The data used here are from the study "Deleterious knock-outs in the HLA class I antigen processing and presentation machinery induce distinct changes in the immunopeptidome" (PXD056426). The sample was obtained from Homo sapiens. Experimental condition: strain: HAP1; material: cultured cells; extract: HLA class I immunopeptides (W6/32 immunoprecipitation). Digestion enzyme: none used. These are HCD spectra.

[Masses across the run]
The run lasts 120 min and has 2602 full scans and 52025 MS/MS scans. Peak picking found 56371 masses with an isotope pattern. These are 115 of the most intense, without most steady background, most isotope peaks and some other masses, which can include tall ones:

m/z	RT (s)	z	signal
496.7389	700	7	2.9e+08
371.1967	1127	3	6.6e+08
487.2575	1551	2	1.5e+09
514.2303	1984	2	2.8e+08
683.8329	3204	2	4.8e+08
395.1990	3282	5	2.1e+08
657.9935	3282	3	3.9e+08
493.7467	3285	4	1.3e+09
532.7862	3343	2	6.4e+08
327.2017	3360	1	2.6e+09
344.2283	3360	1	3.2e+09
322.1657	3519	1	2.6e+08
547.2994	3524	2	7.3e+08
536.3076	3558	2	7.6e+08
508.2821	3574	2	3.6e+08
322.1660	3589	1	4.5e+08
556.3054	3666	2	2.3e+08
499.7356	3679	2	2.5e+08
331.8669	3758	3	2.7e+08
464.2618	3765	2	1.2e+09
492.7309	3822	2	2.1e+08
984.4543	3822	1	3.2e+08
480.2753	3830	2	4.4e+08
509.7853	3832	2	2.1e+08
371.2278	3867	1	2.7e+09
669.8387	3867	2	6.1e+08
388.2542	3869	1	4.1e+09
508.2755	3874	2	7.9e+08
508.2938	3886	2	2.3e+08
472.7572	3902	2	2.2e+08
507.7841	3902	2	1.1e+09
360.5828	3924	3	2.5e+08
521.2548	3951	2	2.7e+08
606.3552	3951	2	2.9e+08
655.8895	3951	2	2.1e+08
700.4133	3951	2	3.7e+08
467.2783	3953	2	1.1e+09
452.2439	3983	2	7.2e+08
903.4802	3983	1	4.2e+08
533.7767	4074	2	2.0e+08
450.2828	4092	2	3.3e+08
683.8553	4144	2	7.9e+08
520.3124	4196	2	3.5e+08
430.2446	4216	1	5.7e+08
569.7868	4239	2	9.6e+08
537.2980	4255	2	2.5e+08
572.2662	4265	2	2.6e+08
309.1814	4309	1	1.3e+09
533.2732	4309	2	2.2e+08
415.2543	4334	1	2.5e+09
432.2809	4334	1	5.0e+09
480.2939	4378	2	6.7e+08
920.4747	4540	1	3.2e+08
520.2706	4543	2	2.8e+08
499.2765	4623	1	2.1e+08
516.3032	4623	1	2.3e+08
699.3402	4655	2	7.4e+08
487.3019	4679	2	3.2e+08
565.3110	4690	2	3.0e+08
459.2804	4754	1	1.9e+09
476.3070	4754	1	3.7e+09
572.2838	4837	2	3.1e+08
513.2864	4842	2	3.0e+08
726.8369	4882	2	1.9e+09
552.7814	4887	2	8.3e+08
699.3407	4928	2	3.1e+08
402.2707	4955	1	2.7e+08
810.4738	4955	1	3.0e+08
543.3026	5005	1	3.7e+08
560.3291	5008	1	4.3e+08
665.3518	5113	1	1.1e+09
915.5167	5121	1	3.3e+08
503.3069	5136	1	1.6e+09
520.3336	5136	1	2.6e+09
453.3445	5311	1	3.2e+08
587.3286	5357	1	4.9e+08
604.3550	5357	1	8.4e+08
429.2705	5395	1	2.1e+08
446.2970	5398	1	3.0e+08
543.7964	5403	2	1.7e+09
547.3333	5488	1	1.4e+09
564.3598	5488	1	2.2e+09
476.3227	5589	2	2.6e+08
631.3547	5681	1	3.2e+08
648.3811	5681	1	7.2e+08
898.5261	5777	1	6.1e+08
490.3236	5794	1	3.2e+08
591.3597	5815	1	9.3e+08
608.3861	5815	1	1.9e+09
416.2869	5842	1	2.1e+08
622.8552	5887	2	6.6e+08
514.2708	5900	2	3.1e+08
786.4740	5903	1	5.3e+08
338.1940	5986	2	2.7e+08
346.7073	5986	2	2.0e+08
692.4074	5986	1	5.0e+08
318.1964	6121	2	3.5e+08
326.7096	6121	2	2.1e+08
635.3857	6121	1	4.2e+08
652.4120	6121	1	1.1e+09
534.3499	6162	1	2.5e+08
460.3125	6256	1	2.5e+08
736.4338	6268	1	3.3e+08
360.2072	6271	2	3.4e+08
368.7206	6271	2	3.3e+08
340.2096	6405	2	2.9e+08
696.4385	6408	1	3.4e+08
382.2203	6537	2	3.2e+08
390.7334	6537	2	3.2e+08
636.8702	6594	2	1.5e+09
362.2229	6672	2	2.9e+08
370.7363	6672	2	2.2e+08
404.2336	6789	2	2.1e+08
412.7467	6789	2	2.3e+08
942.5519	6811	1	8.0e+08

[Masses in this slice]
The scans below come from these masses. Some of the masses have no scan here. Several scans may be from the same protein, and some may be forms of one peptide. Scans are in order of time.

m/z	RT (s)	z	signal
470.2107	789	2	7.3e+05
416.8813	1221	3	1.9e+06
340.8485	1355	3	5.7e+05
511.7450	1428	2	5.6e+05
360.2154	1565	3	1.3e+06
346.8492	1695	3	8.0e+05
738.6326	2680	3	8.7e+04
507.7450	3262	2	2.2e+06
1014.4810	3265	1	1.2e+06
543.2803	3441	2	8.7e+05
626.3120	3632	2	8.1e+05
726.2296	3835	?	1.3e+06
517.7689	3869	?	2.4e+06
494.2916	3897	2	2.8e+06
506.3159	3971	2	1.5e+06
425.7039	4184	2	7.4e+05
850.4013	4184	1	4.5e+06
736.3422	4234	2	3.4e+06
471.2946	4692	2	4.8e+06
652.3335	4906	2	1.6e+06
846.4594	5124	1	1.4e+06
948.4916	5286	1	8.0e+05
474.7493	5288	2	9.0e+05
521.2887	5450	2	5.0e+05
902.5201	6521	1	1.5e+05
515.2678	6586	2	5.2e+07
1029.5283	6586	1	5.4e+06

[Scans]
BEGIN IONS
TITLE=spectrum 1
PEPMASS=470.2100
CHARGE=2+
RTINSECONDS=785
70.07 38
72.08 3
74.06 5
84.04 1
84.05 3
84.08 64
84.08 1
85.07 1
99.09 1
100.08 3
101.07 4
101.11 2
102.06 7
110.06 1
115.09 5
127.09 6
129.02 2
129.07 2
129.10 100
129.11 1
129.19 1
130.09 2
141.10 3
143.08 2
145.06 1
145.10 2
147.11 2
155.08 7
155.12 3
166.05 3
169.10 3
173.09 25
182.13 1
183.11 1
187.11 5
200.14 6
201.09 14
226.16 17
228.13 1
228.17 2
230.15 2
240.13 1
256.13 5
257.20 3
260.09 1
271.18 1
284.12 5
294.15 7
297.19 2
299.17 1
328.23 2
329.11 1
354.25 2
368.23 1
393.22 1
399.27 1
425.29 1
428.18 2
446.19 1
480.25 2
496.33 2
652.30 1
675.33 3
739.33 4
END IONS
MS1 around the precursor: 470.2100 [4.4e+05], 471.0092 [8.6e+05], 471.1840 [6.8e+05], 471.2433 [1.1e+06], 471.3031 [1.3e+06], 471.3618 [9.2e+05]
Assignments: 166.05: y1 +M(+15.99), 294.15: y2 +K, 393.22: y3 +V, 480.25: y4 +S, 652.30: y6 +GD, 739.33: y7 +S, 201.09: b2 +AE, 230.15: y2-CH4SO, 675.33: y7-CH4SO, 173.09: a2, 72.08: immonium V, 84.05: immonium E-H2O, 84.08: immonium K-NH3, 101.11: immonium K, 102.06: immonium E
Sequences that fit:
* AESGDSVKM(+15.99) 99%
Protein: SR-related and CTD-associated factor 4 (SCAF4, O95104)

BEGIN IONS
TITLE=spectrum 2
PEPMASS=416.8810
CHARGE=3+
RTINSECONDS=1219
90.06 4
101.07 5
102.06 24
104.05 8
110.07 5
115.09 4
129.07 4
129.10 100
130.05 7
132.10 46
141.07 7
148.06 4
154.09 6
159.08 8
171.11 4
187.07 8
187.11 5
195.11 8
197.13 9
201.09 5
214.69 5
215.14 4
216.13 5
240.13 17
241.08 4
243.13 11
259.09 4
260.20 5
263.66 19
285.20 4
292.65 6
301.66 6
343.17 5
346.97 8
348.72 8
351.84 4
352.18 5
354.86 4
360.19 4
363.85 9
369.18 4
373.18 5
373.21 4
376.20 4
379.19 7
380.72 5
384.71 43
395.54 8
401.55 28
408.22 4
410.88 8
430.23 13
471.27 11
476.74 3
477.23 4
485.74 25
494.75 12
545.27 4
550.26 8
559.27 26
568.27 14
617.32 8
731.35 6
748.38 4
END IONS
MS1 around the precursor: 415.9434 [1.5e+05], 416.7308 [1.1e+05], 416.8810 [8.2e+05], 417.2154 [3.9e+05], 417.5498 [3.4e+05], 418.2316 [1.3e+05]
Assignments: 132.10: y1 +L, 354.86: y8+++, 187.07: b2 +GE, 343.17: b3 +R, 471.27: b4 +K, 301.66: b5++ +M, 731.35: b6 +E, 430.23: b7++ +K, 494.75: b8++ +E, 559.27: b9++ +E, 243.13: y2-H2O, 292.65: b5-H2O++, 485.74: b8-H2O++, 550.26: b9-H2O++, 159.08: a2, 410.88: p-H2O+++, 102.06: immonium E, 104.05: immonium M
Sequences that fit:
* GERKMEKEEL 99%
Protein: Anaphase-promoting complex subunit 5 (ANAPC5, Q9UJX4)

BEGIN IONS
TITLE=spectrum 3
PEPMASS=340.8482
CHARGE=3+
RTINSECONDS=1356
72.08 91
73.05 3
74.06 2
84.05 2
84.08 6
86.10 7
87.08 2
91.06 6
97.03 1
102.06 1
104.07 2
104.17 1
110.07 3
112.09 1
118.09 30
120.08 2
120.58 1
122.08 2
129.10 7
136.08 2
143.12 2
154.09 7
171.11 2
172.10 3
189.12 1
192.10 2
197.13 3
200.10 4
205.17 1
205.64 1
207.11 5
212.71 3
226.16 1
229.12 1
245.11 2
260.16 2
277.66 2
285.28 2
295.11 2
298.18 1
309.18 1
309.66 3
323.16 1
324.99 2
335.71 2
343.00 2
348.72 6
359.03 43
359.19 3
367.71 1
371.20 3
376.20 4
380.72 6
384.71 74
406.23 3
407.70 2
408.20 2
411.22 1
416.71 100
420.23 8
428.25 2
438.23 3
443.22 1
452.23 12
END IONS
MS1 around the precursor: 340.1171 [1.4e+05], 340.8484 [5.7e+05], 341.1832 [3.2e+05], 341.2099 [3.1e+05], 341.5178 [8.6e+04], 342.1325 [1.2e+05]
Assignments: 118.09: y1 +V, 189.12: y2 +A, 309.66: b5++, 359.19: b6++ +V, 416.71: b7++ +D, 452.23: b8++ +A, 171.11: y2-H2O, 407.70: b7-H2O++, 408.20: b7-NH3++, 443.22: b8-H2O++, 72.08: immonium V, 112.09: immonium R-NH3
Sequences that fit:
* RM(+15.99)ASRVDAV 60%
* RM(+15.99)SARVDAV 15%

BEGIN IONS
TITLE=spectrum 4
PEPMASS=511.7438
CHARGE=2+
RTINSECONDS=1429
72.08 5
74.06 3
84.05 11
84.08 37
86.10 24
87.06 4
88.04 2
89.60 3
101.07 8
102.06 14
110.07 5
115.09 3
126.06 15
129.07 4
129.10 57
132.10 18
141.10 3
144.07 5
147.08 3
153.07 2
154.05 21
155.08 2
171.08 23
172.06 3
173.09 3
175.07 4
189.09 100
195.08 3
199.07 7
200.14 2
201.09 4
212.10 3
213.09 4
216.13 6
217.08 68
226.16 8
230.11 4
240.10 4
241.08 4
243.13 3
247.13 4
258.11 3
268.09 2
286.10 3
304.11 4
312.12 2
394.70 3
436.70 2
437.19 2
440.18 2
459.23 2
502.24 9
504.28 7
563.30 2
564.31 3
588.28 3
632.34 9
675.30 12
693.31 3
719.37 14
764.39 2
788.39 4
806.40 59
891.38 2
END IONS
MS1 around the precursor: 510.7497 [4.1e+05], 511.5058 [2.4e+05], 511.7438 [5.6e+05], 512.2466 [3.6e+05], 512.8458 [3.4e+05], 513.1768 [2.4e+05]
Assignments: 132.10: y1 +L, 247.13: y2 +D, 504.28: y4 +RT, 632.34: y5 +Q, 719.37: y6 +S, 806.40: y7 +S, 217.08: b2 +SE, 304.11: b3 +S, 675.30: b6 +SQR, 891.38: b8 +TD, 788.39: y7-H2O, 394.70: y7-H2O++, 199.07: b2-H2O, 286.10: b3-H2O, 437.19: b8-H2O++, 189.09: a2, 147.08: internal-SS-CO, 175.07: internal-SS, 459.23: internal-SSQR, 74.06: immonium T, 84.05: immonium E-H2O, 86.10: immonium L/I, 88.04: immonium D, 101.07: immonium Q, 102.06: immonium E
Sequences that fit:
* SESSQRTDL 99%
Protein: Histone-lysine N-methyltransferase 2A (KMT2A, Q03164)

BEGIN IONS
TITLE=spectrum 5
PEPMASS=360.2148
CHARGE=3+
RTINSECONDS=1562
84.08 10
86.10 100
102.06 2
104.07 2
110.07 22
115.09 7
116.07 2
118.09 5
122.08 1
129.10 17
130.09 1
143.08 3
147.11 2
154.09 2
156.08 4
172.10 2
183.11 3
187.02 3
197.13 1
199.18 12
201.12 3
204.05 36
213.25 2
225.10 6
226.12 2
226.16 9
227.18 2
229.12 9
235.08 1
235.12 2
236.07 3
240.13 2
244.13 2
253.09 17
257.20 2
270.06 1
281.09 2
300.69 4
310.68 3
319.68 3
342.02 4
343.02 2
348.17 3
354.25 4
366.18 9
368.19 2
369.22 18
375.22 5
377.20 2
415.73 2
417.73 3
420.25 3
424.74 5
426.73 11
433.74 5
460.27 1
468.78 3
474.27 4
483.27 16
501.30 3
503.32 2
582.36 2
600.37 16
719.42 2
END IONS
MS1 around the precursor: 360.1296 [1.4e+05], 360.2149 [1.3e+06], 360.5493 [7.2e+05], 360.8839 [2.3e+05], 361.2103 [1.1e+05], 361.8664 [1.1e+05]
Assignments: 118.09: y1 +V, 375.22: y3 +KE, 503.32: y4 +K, 600.37: y5 +P, 300.69: y5++, 369.22: y6++ +H, 426.73: y7++ +D, 483.27: y8++ +L, 227.18: b2 +LL, 240.13: b4++ +DH, 229.12: y2-H2O, 582.36: y5-H2O, 719.42: y6-H2O, 417.73: y7-H2O++, 474.27: y8-H2O++, 199.18: a2, 225.10: internal-DH-CO, 226.16: internal-PK, 235.12: internal-HP, 253.09: internal-DH, 257.20: internal-KK, 354.25: internal-PKK, 366.18: internal-LDH, 84.08: immonium K-NH3, 86.10: immonium L/I, 102.06: immonium E, 110.07: immonium H
Sequences that fit:
* LLDHPKKEV 99%
Protein: Catenin delta-1 (CTNND1, O60716)

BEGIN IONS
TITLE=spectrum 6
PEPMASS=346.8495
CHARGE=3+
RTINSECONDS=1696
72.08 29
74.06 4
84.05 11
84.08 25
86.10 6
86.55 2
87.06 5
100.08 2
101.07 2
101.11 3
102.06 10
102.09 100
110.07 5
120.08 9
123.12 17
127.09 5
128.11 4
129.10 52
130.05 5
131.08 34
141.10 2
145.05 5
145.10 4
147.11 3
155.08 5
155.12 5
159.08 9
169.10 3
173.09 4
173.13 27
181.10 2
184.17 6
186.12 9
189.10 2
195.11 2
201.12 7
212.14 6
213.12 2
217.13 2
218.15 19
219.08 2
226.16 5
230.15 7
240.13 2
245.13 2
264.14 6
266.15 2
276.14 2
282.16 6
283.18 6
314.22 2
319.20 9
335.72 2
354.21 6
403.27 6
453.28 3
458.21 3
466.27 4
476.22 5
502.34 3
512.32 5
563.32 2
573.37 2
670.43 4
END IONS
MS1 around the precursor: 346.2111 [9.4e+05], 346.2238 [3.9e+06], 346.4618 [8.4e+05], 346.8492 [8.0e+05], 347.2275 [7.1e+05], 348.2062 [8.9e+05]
Assignments: 218.15: y2 +KA, 319.20: y3 +T, 466.27: y4 +F, 563.32: y5 +P, 282.16: y5++, 276.14: b2 +KM(+15.99), 476.22: b4 +AE, 201.12: y2-NH3, 212.14: b2-CH4SO, 283.18: b3-CH4SO, 458.21: b4-H2O, 101.11: a1, 74.06: immonium T, 84.05: immonium E-H2O, 84.08: immonium K-NH3, 102.06: immonium E, 120.08: immonium F
Sequences that fit:
* KM(+15.99)AEPFTKA 90%
Protein: Exportin-5 (XPO5, Q9HAV4)

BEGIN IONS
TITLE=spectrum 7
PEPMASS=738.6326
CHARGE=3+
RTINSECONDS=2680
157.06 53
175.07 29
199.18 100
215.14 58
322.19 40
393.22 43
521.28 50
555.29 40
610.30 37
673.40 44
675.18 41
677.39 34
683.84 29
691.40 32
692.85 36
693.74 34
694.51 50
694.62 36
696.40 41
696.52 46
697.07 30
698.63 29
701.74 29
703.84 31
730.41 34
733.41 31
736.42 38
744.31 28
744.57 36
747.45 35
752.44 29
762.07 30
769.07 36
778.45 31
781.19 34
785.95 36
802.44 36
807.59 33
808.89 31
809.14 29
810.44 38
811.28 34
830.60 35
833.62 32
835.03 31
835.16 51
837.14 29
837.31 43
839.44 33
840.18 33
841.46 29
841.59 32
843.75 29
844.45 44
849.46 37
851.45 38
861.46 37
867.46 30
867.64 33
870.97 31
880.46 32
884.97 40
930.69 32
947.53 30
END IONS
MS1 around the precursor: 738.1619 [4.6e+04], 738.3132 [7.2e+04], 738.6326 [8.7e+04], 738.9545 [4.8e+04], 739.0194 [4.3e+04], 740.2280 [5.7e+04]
Assignments: -
Sequences that fit: unassigned

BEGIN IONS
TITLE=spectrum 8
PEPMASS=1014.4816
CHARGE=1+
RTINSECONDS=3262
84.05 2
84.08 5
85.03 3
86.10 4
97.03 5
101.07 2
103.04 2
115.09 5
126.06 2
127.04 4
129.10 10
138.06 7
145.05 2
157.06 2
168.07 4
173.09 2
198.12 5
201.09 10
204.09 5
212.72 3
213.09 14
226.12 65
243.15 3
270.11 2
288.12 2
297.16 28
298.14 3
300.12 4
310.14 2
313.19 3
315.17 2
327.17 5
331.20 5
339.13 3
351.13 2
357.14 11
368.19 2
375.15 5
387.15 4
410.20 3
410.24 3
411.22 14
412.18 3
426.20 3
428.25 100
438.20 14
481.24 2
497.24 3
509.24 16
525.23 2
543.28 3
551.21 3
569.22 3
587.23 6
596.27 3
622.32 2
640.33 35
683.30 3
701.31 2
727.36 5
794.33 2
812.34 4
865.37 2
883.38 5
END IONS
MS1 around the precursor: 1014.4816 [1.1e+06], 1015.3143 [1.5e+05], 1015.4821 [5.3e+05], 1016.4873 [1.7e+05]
Assignments: 331.20: y3 +QAL, 428.25: y4 +P, 543.28: y5 +D, 640.33: y6 +P, 727.36: y7 +S, 201.09: b2 +AE, 288.12: b3 +S, 375.15: b4 +S, 587.23: b6 +PD, 812.34: b8 +PQ, 883.38: b9 +A, 313.19: y3-H2O, 410.24: y4-H2O, 622.32: y6-H2O, 569.22: b6-H2O, 794.33: b8-H2O, 865.37: b9-H2O, 173.09: a2, 297.16: internal-PQA, 300.12: internal-SPD, 310.14: internal-PDP, 387.15: internal-SSPD, 412.18: internal-DPQA, 438.20: internal-PDPQ, 509.24: internal-PDPQA, 84.05: immonium E-H2O, 86.10: immonium L/I, 101.07: immonium Q
Sequences that fit:
* AESSPDPQAL 99%
Protein: Bromodomain adjacent to zinc finger domain protein 2A (BAZ2A, Q9UIF9)

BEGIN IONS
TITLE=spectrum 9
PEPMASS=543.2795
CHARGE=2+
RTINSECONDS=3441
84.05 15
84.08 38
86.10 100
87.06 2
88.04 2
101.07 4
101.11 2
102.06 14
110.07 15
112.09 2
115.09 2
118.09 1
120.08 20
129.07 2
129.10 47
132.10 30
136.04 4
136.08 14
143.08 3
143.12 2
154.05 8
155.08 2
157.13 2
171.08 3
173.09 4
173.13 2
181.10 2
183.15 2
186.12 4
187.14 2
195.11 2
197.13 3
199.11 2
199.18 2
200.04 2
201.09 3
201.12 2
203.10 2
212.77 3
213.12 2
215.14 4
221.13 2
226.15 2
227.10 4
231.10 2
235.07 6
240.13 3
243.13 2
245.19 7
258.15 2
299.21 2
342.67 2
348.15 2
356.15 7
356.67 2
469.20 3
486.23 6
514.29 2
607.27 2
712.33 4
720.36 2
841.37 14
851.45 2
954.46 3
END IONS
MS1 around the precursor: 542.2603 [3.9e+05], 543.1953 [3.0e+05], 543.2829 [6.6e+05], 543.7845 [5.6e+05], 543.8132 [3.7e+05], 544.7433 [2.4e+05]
Assignments: 132.10: y1 +L, 245.19: y2 +I, 258.15: b2 +KE, 486.23: b4 +NN, 712.33: b6 +PE, 356.67: b6++, 841.37: b7 +E, 954.46: b8 +I, 240.13: b2-H2O, 469.20: b4-NH3, 348.15: b6-NH3++, 101.11: a1, 356.15: internal-PEE, 84.05: immonium E-H2O, 84.08: immonium K-NH3, 86.10: immonium L/I, 87.06: immonium N, 102.06: immonium E
Sequences that fit:
* KENNPEEIL 95%
Protein: Methyltransferase HEMK2 (HEMK2, Q9Y5N5)

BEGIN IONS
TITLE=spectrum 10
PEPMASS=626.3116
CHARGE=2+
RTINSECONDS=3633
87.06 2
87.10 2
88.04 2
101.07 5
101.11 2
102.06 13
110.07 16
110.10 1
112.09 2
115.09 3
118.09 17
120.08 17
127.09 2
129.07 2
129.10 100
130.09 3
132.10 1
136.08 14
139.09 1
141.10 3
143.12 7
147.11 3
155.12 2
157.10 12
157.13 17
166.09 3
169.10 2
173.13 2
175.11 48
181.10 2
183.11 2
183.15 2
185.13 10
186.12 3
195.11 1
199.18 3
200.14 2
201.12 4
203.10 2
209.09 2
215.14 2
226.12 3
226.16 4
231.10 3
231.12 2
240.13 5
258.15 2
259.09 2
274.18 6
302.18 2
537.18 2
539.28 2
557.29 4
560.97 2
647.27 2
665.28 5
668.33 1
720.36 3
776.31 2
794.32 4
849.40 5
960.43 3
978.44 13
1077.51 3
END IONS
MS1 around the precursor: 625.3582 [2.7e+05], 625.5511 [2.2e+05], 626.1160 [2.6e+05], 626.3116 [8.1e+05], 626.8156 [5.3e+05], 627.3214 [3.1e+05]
Assignments: 118.09: y1 +V, 175.11: y2 +G, 274.18: y3 +V, 185.13: b2 +AL, 557.29: b5 +EKD, 720.36: b6 +Y, 849.40: b7 +E, 978.44: b8 +E, 1077.51: b9 +V, 157.10: y2-H2O, 539.28: b5-H2O, 960.43: b8-H2O, 157.13: a2, 537.18: internal-DYEE, 88.04: immonium D, 101.11: immonium K, 102.06: immonium E, 136.08: immonium Y
Sequences that fit:
* ALEKDYEEVGV 99%
Protein: Tubulin alpha-1A chain (TUBA1A, Q71U36) (or a close relative)

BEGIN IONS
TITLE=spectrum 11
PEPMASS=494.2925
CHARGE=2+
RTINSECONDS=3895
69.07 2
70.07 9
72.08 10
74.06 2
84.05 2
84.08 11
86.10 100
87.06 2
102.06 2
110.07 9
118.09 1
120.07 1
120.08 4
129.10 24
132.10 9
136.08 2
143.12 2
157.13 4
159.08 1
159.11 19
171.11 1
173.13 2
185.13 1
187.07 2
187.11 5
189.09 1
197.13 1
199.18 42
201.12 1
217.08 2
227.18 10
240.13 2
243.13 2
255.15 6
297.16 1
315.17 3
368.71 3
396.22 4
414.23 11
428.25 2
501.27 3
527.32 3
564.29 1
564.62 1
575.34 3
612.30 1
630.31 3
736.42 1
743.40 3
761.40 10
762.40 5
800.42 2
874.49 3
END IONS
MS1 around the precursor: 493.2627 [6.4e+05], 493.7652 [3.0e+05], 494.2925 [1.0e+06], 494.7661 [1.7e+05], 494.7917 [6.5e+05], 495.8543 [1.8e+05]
Assignments: 132.10: y1 +I, 575.34: y5, 761.40: y7 +GE, 874.49: y8 +L, 227.18: b2 +IL, 243.13: y2-H2O, 743.40: y7-H2O, 199.18: a2, 143.12: internal-LG-CO, 159.08: internal-GE-CO, 159.11: internal-VS-CO, 171.11: internal-LG, 187.07: internal-GE, 187.11: internal-VS, 189.09: internal-SE-CO, 217.08: internal-SE, 297.16: internal-GEK-H2O, 315.17: internal-GEK, 414.23: internal-GEKV, 428.25: internal-LGEK, 72.08: immonium V, 84.05: immonium E-H2O, 84.08: immonium K-NH3, 86.10: immonium L/I, 102.06: immonium E
Sequences that fit:
* ILGEKVSEI 85%
* TGVGVLITEV 5%
Protein: Bromodomain adjacent to zinc finger domain protein 2A (BAZ2A, Q9UIF9)

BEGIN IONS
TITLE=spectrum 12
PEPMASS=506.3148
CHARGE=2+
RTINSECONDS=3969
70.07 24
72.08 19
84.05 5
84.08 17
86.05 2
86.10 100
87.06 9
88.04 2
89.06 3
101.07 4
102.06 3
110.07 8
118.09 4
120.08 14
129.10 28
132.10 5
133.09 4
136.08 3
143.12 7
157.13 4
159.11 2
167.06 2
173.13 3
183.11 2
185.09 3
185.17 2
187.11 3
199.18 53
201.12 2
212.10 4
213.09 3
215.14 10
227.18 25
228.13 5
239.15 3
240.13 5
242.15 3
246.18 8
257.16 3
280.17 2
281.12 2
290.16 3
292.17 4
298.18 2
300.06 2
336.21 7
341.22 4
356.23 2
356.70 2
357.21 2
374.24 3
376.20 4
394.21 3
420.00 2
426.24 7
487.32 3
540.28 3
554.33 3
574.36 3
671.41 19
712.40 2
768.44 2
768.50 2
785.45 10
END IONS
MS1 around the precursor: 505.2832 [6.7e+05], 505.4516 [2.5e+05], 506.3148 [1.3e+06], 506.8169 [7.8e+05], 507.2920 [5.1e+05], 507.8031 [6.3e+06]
Assignments: 118.09: y1 +V, 246.18: y2 +K, 374.24: y3 +Q, 487.32: y4 +L, 574.36: y5 +S, 671.41: y6 +P, 336.21: y6++, 785.45: y7 +N, 227.18: b2 +LL, 341.22: b3 +N, 356.23: y3-H2O, 357.21: y3-NH3, 199.18: a2, 173.13: internal-SL-CO, 183.11: internal-SL-H2O, 185.09: internal-PS, 201.12: internal-SL, 212.10: internal-NP, 228.13: internal-LN, 242.15: internal-LQ, 257.16: internal-QK, 280.17: internal-PSL-H2O, 298.18: internal-PSL, 426.24: internal-PSLQ, 554.33: internal-PSLQK, 70.07: immonium P, 72.08: immonium V, 84.05: immonium Q-NH3, 84.08: immonium K-NH3, 86.10: immonium L/I, 87.06: immonium N, 101.07: immonium Q
Sequences that fit:
* LLNPSLQKV 99%
Protein: Exportin-5 (XPO5, Q9HAV4)

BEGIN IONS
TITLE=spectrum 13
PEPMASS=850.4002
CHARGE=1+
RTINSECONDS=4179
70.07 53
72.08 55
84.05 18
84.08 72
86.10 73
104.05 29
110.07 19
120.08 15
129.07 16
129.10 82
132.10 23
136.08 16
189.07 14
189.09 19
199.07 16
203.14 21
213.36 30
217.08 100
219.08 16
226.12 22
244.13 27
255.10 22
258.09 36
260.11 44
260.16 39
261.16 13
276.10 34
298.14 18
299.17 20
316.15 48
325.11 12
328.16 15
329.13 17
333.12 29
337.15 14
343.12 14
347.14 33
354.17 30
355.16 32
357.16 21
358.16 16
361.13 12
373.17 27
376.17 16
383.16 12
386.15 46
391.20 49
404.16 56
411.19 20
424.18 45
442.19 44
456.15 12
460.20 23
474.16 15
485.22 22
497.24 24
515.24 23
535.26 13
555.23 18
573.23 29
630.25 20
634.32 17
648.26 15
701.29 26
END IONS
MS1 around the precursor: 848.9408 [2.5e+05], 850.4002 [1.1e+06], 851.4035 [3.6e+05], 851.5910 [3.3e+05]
Assignments: 132.10: y1 +L, 203.14: y2 +A, 260.16: y3 +G, 391.20: y4 +M, 535.26: y6 +GS, 634.32: y7 +V, 217.08: b2 +SE, 316.15: b3 +V, 373.17: b4 +G, 460.20: b5 +S, 648.26: b7 +MG, 355.16: b4-H2O, 442.19: b5-H2O, 573.23: b6-H2O, 630.25: b7-H2O, 701.29: b8-H2O, 189.09: a2, 226.12: internal-VGS-H2O, 244.13: internal-VGS, 258.09: internal-GSM-H2O, 260.11: internal-MGA, 276.10: internal-GSM, 333.12: internal-GSMG, 347.14: internal-SMGA, 72.08: immonium V, 84.05: immonium E-H2O, 86.10: immonium L/I, 104.05: immonium M
Sequences that fit:
* SEVGSMGAL 99%
Protein: Protein transport protein Sec61 subunit alpha isoform 1 (SEC61A1, P61619)

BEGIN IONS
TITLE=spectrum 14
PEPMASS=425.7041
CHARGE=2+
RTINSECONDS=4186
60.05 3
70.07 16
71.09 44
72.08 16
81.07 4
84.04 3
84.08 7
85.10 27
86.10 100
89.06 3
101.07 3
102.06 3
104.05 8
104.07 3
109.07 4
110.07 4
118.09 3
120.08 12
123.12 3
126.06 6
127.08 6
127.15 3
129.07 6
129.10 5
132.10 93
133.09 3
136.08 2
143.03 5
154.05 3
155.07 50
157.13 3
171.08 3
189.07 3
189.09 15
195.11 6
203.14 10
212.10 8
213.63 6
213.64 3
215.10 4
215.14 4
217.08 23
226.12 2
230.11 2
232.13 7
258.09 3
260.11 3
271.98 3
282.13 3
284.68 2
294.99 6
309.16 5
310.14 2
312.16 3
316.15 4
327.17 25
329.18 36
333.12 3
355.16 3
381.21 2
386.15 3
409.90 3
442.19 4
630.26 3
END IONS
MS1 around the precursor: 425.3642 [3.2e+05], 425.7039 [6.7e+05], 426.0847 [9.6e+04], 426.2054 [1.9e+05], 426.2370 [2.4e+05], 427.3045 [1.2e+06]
Same neutral mass as scan 13, at another charge and at about the same time. Recurring here: that scan's b2, b3, y1 and y2.
Assignments: 132.10: y1 +L, 203.14: y2 +A, 217.08: b2 +SE, 316.15: b3 +V, 355.16: b4-H2O, 442.19: b5-H2O, 630.26: b7-H2O, 60.05: a1, 189.09: a2, 101.07: internal-GA-CO, 129.07: internal-GA, 189.07: internal-MG, 260.11: internal-MGA, 333.12: internal-GSMG, 72.08: immonium V, 84.04: immonium E-H2O, 86.10: immonium L/I, 102.06: immonium E, 104.05: immonium M
Sequences that fit:
* SEVGSMGAL 80%
Protein: Protein transport protein Sec61 subunit alpha isoform 1 (SEC61A1, P61619), if the peptide is right

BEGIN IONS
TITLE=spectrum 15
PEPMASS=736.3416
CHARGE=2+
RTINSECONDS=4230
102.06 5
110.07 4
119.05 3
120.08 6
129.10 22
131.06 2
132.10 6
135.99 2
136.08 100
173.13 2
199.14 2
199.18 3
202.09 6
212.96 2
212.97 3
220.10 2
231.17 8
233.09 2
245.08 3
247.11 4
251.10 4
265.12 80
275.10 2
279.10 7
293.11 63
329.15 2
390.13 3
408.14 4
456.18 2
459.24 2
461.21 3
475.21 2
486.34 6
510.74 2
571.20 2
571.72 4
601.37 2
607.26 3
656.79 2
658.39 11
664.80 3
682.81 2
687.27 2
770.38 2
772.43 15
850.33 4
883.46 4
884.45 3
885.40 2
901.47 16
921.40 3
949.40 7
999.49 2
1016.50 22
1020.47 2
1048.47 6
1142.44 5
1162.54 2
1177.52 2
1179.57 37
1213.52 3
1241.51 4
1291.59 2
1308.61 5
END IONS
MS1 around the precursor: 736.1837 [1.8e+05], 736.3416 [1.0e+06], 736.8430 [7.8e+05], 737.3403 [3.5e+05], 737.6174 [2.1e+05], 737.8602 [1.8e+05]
Assignments: 132.10: y1 +L, 231.17: y2 +V, 486.34: y4 +RV, 601.37: y5 +D, 658.39: y6 +G, 772.43: y7 +N, 901.47: y8 +E, 1016.50: y9 +D, 1179.57: y10 +Y, 1308.61: y11 +E, 293.11: b2 +YE, 456.18: b3 +Y, 571.20: b4 +D, 1142.44: b9, 571.72: b9++, 1241.51: b10 +V, 883.46: y8-H2O, 884.45: y8-NH3, 1162.54: y10-NH3, 275.10: b2-H2O, 265.12: a2, 1213.52: a10, 199.14: internal-VV, 245.08: internal-DE, 251.10: internal-YD-CO, 279.10: internal-YD, 390.13: internal-EYD-H2O, 408.14: internal-EYD, 102.06: immonium E, 136.08: immonium Y
Sequences that fit:
* YEYDENGDRVVL 99%
Protein: Mitogen-activated protein kinase kinase kinase 5 (MAP3K5, Q99683)

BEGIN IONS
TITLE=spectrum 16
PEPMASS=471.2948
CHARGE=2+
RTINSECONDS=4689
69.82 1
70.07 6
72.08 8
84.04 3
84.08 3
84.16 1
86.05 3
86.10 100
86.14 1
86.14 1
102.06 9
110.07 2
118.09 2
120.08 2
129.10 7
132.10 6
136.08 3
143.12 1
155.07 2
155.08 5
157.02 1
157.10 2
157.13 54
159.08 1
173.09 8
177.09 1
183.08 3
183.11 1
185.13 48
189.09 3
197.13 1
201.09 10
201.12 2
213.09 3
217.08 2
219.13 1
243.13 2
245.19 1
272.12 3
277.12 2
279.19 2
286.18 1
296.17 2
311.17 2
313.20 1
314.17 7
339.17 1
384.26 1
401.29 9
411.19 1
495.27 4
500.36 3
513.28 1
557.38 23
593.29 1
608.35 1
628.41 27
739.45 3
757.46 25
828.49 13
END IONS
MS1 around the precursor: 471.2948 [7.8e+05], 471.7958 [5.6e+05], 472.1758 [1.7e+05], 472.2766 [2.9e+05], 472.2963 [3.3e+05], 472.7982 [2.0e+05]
Assignments: 132.10: y1 +L, 245.19: y2 +L, 401.29: y3 +R, 500.36: y4 +V, 557.38: y5 +G, 279.19: y5++, 628.41: y6 +A, 757.46: y7 +E, 828.49: y8 +A, 185.13: b2 +LA, 314.17: b3 +E, 384.26: y3-NH3, 739.45: y7-H2O, 157.13: a2, 286.18: a3, 129.10: internal-GV-CO, 157.10: internal-GV, 173.09: internal-AE-CO, 183.08: internal-AE-H2O, 201.09: internal-AE, 272.12: internal-AEA, 313.20: internal-GVR, 72.08: immonium V, 84.04: immonium E-H2O, 86.10: immonium L/I, 102.06: immonium E
Sequences that fit:
* LAEAGVRLL 99%
Protein: D-3-phosphoglycerate dehydrogenase (PHGDH, O43175)

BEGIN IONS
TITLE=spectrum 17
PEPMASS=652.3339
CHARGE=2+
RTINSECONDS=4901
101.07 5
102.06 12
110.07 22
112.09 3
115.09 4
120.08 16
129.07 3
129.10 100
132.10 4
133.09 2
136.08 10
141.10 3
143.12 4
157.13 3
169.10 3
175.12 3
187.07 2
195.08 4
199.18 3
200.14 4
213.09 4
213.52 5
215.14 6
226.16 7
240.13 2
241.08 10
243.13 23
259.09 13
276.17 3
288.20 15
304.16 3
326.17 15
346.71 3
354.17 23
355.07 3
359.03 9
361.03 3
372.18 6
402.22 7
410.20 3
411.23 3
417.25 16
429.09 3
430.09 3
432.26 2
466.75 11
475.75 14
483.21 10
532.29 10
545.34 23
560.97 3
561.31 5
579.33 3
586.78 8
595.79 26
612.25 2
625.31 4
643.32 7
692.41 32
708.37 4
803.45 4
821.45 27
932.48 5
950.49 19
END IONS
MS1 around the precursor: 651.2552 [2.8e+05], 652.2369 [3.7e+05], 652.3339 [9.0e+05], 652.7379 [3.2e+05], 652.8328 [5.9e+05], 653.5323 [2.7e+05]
Assignments: 132.10: y1 +L, 288.20: y2 +R, 417.25: y3 +E, 545.34: y4 +K, 692.41: y5 +F, 346.71: y5++, 821.45: y6 +E, 411.23: y6++, 950.49: y7 +E, 475.75: y7++, 532.29: y8++ +I, 241.08: b2 +(-17.03)-QE, 354.17: b3 +I, 483.21: b4 +E, 612.25: b5 +E, 586.78: b9++, 803.45: y6-H2O, 402.22: y6-H2O++, 932.48: y7-H2O, 466.75: y7-H2O++, 213.09: a2, 326.17: a3, 643.32: p-H2O++, 215.14: internal-EI-CO, 243.13: internal-EI, 259.09: internal-EE, 276.17: internal-FK, 372.18: internal-EIE, 101.07: immonium Q, 102.06: immonium E, 112.09: immonium R-NH3, 120.08: immonium F
Sequences that fit:
* (-17.03)-QEIEEFKERL 99%
Protein: Protein PET100 homolog, mitochondrial (PET100, P0DJ07)

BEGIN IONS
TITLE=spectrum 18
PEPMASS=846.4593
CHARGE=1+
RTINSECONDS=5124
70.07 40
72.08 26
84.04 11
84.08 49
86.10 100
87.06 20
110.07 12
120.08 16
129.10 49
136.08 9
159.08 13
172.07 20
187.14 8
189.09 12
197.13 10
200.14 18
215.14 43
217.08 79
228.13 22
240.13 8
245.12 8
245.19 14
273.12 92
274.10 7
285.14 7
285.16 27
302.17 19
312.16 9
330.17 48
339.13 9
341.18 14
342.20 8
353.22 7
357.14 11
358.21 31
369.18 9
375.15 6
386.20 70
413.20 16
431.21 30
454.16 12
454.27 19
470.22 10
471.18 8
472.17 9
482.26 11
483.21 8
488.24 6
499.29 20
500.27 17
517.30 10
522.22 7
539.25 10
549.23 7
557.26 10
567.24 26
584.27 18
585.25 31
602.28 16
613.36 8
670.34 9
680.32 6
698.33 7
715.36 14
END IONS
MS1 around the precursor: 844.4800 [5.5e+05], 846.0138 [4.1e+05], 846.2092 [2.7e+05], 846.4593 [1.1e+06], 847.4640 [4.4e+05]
Assignments: 245.19: y2 +LL, 517.30: y5 +TGN, 217.08: b2 +SE, 330.17: b3 +I, 431.21: b4 +T, 488.24: b5 +G, 602.28: b6 +N, 715.36: b7 +L, 499.29: y5-H2O, 500.27: y5-NH3, 613.36: y6-NH3, 413.20: b4-H2O, 470.22: b5-H2O, 584.27: b6-H2O, 585.25: b6-NH3, 698.33: b7-NH3, 189.09: a2, 302.17: a3, 273.12: internal-TGN, 285.16: internal-GNL, 386.20: internal-ITGN, 84.04: immonium E-H2O, 86.10: immonium L/I, 87.06: immonium N
Sequences that fit:
* SEITGNLL 99%
Protein: DNA cross-link repair 1A protein (DCLRE1A, Q6PJP8)

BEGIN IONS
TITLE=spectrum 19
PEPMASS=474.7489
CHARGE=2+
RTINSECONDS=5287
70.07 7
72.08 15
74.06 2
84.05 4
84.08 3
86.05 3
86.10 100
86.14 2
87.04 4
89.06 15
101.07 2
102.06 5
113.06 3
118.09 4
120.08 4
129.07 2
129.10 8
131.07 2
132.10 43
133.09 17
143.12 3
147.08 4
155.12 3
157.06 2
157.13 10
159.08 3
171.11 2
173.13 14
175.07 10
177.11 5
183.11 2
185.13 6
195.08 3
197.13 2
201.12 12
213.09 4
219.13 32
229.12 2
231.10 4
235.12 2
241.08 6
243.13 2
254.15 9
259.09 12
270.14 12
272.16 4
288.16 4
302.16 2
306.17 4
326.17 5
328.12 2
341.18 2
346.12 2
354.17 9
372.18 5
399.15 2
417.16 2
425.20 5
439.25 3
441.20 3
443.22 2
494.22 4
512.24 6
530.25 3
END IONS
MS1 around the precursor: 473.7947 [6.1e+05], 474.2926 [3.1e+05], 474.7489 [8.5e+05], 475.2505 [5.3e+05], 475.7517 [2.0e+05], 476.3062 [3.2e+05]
Assignments: 132.10: y1 +L, 219.13: y2 +S, 306.17: y3 +S, 259.09: b2 +EE, 372.18: b3 +I, 443.22: b4 +A, 530.25: b5 +S, 201.12: y2-H2O, 288.16: y3-H2O, 241.08: b2-H2O, 354.17: b3-H2O, 425.20: b4-H2O, 512.24: b5-H2O, 102.06: a1, 231.10: a2, 147.08: internal-SS-CO, 157.06: internal-SS-H2O, 157.13: internal-IA-CO, 159.08: internal-AS, 175.07: internal-SS, 185.13: internal-IA, 243.13: internal-EI, 254.15: internal-IAS-H2O, 272.16: internal-IAS, 84.05: immonium E-H2O, 86.10: immonium L/I
Sequences that fit:
* EEIASISSL 99%
Protein: Rab GTPase-binding effector protein 1 (RABEP1, Q15276)

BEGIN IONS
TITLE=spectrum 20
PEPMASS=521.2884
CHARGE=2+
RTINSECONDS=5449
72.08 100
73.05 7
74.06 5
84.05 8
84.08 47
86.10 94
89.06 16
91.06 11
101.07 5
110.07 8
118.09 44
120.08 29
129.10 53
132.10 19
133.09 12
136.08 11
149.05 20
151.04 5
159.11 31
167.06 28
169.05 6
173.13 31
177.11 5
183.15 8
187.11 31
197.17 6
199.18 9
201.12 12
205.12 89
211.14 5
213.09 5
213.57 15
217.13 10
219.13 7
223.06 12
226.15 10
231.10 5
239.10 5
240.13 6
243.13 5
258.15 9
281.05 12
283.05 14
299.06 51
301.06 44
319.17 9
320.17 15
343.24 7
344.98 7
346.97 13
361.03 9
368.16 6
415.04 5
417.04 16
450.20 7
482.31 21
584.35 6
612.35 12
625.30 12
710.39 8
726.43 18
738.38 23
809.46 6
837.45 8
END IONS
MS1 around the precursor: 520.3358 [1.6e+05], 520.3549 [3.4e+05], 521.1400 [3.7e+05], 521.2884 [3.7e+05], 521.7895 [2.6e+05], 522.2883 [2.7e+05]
Assignments: 118.09: y1 +V, 205.12: y2 +S, 258.15: b2 +KE, 625.30: b5 +YFG, 738.38: b6 +I, 837.45: b7 +V, 187.11: y2-H2O, 240.13: b2-H2O, 710.39: a6, 809.46: a7, 368.16: internal-YFG, 72.08: immonium V, 84.05: immonium E-H2O, 84.08: immonium K-NH3, 86.10: immonium L/I, 120.08: immonium F, 136.08: immonium Y
Sequences that fit:
* KEYFGIVSV 98%
Protein: Glycoprotein integral membrane protein 1 (GINM1, Q9NU53)

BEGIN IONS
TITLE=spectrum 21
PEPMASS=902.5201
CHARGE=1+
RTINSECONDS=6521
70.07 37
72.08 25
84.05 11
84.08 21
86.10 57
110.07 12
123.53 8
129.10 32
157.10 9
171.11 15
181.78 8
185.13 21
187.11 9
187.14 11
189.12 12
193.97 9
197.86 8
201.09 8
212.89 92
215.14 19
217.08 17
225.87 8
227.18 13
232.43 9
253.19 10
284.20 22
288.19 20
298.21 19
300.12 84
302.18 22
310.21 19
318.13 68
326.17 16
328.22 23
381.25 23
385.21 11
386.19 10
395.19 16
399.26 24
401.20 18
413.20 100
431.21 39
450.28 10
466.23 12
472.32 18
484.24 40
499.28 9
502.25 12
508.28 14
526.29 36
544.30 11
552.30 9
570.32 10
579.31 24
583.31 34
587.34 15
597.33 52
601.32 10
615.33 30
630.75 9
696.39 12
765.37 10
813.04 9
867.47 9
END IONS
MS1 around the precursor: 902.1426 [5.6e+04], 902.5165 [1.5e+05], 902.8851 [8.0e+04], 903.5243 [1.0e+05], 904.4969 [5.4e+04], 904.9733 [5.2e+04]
Assignments: 189.12: y2 +GL, 288.19: y3 +V, 472.32: y5 +LA, 217.08: b2 +SE, 318.13: b3 +T, 431.21: b4 +I, 544.30: b5 +L, 615.33: b6 +A, 171.11: y2-H2O, 413.20: b4-H2O, 526.29: b5-H2O, 597.33: b6-H2O, 696.39: b7-H2O, 587.34: a6, 284.20: internal-LAV, 298.21: internal-ILA, 310.21: internal-TIL-H2O, 328.22: internal-TIL, 399.26: internal-TILA, 72.08: immonium V, 84.05: immonium E-H2O, 86.10: immonium L/I
Sequences that fit:
* SETILAVGL 99%
Protein: Nuclear pore complex protein Nup155 (NUP155, O75694)

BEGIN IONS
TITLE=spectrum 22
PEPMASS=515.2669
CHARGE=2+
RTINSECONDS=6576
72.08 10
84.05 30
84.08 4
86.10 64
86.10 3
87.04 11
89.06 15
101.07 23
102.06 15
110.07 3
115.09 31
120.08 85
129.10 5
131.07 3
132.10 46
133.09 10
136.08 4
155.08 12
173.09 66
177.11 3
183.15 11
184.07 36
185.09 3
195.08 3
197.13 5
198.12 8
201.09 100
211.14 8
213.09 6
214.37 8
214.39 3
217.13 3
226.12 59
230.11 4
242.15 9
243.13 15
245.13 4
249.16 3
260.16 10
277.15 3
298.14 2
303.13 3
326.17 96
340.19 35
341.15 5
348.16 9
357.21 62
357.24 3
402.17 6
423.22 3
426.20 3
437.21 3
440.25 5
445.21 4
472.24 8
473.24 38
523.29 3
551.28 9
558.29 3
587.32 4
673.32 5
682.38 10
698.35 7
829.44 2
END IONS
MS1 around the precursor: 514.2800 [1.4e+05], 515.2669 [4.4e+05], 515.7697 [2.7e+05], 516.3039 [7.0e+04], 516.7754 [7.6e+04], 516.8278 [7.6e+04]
Assignments: 132.10: y1 +L, 260.16: y2 +Q, 357.21: y3 +P, 472.24: y4 +D, 682.38: y6 +PL, 829.44: y7 +F, 201.09: b2 +AE, 348.16: b3 +F, 445.21: b4 +P, 558.29: b5 +L, 673.32: b6 +D, 242.15: y2-H2O, 243.13: y2-NH3, 340.19: y3-NH3, 173.09: a2, 183.15: internal-PL-CO, 185.09: internal-DP-CO, 198.12: internal-PQ-CO, 211.14: internal-PL, 213.09: internal-DP, 217.13: internal-FP-CO, 226.12: internal-PQ, 245.13: internal-FP, 326.17: internal-PLD, 341.15: internal-DPQ, 423.22: internal-PLDP, 473.24: internal-FPLD, 551.28: internal-PLDPQ, 84.05: immonium E-H2O, 86.10: immonium L/I, 101.07: immonium Q, 102.06: immonium E, 120.08: immonium F
Sequences that fit:
* AEFPLDPQL 99%
Protein: ATP-dependent RNA helicase DHX15 (DHX15, O43143)

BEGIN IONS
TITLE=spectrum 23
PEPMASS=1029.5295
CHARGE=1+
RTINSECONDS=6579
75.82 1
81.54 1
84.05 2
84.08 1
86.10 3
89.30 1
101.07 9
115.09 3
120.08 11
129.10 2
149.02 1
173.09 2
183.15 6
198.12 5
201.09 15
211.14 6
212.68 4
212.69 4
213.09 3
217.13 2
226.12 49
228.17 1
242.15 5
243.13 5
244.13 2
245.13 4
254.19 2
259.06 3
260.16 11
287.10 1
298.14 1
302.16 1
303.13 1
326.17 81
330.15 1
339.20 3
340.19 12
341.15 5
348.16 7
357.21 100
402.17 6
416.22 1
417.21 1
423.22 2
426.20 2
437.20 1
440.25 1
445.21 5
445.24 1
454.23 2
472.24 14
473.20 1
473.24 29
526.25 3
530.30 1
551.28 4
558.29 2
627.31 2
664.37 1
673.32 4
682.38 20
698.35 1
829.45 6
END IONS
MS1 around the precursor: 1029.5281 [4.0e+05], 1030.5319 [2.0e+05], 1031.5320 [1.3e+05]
The same neutral mass as scan 22, at another charge and at about the same time. The peaks in common include scan 22's b4, b5, b6, y2, y3, y4, y6 and y7.
Assignments: 260.16: y2 +QL, 357.21: y3 +P, 472.24: y4 +D, 682.38: y6 +PL, 829.45: y7 +F, 201.09: b2 +AE, 348.16: b3 +F, 445.21: b4 +P, 558.29: b5 +L, 673.32: b6 +D, 242.15: y2-H2O, 339.20: y3-H2O, 454.23: y4-H2O, 664.37: y6-H2O, 173.09: a2, 417.21: a4, 530.30: a5, 183.15: internal-PL-CO, 198.12: internal-PQ-CO, 211.14: internal-PL, 213.09: internal-DP, 217.13: internal-FP-CO, 226.12: internal-PQ, 245.13: internal-FP, 326.17: internal-PLD, 341.15: internal-DPQ, 423.22: internal-PLDP, 473.24: internal-FPLD, 551.28: internal-PLDPQ, 84.05: immonium E-H2O, 86.10: immonium L/I, 101.07: immonium Q, 120.08: immonium F
Sequences that fit:
* AEFPLDPQL 99%
Protein: ATP-dependent RNA helicase DHX15 (DHX15, O43143)

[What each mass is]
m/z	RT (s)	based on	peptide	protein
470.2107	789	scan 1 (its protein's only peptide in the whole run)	AESGDSVKM(+15.99)	SCAF4 (rests on one peptide)
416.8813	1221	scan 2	GERKMEKEEL	ANAPC5
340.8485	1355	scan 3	RM(+15.99)ASRVDAV (uncertain)	-
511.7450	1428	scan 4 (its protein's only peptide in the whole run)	SESSQRTDL	KMT2A (rests on one peptide)
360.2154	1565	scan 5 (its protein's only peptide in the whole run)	LLDHPKKEV	CTNND1 (rests on one peptide)
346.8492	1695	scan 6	KM(+15.99)AEPFTKA	XPO5
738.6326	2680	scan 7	unknown	-
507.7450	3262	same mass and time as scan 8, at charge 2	AESSPDPQAL	BAZ2A
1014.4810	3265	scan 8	AESSPDPQAL	BAZ2A
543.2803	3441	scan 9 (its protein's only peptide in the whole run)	KENNPEEIL	HEMK2 (rests on one peptide)
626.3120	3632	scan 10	ALEKDYEEVGV	TUBA1A (or a close relative)
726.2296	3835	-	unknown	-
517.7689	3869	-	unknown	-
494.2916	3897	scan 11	ILGEKVSEI	BAZ2A
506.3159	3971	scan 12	LLNPSLQKV	XPO5
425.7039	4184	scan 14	SEVGSMGAL (uncertain)	SEC61A1, if the peptide is right
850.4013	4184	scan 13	SEVGSMGAL	SEC61A1
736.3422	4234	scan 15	YEYDENGDRVVL	MAP3K5
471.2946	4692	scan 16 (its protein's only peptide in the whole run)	LAEAGVRLL	PHGDH (rests on one peptide)
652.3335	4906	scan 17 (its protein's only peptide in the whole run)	(-17.03)-QEIEEFKERL	PET100 (rests on one peptide)
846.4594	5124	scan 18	SEITGNLL	DCLRE1A
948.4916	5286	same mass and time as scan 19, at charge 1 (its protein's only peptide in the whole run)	EEIASISSL	RABEP1 (rests on one peptide)
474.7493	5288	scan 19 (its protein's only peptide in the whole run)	EEIASISSL	RABEP1 (rests on one peptide)
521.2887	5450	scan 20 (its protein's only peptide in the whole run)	KEYFGIVSV	GINM1 (rests on one peptide)
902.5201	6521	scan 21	SETILAVGL	NUP155
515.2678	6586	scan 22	AEFPLDPQL	DHX15
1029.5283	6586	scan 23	AEFPLDPQL	DHX15

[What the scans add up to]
- Scans 6 and 12: 2 peptides of Exportin-5 (XPO5, Q9HAV4). These scans cover residues 794-802 and 1133-1141 of its 1204 residues.
- Scans 8 and 11: 2 peptides of Bromodomain adjacent to zinc finger domain protein 2A (BAZ2A, Q9UIF9). These scans cover residues 922-930 and 1313-1322 of its 1905 residues.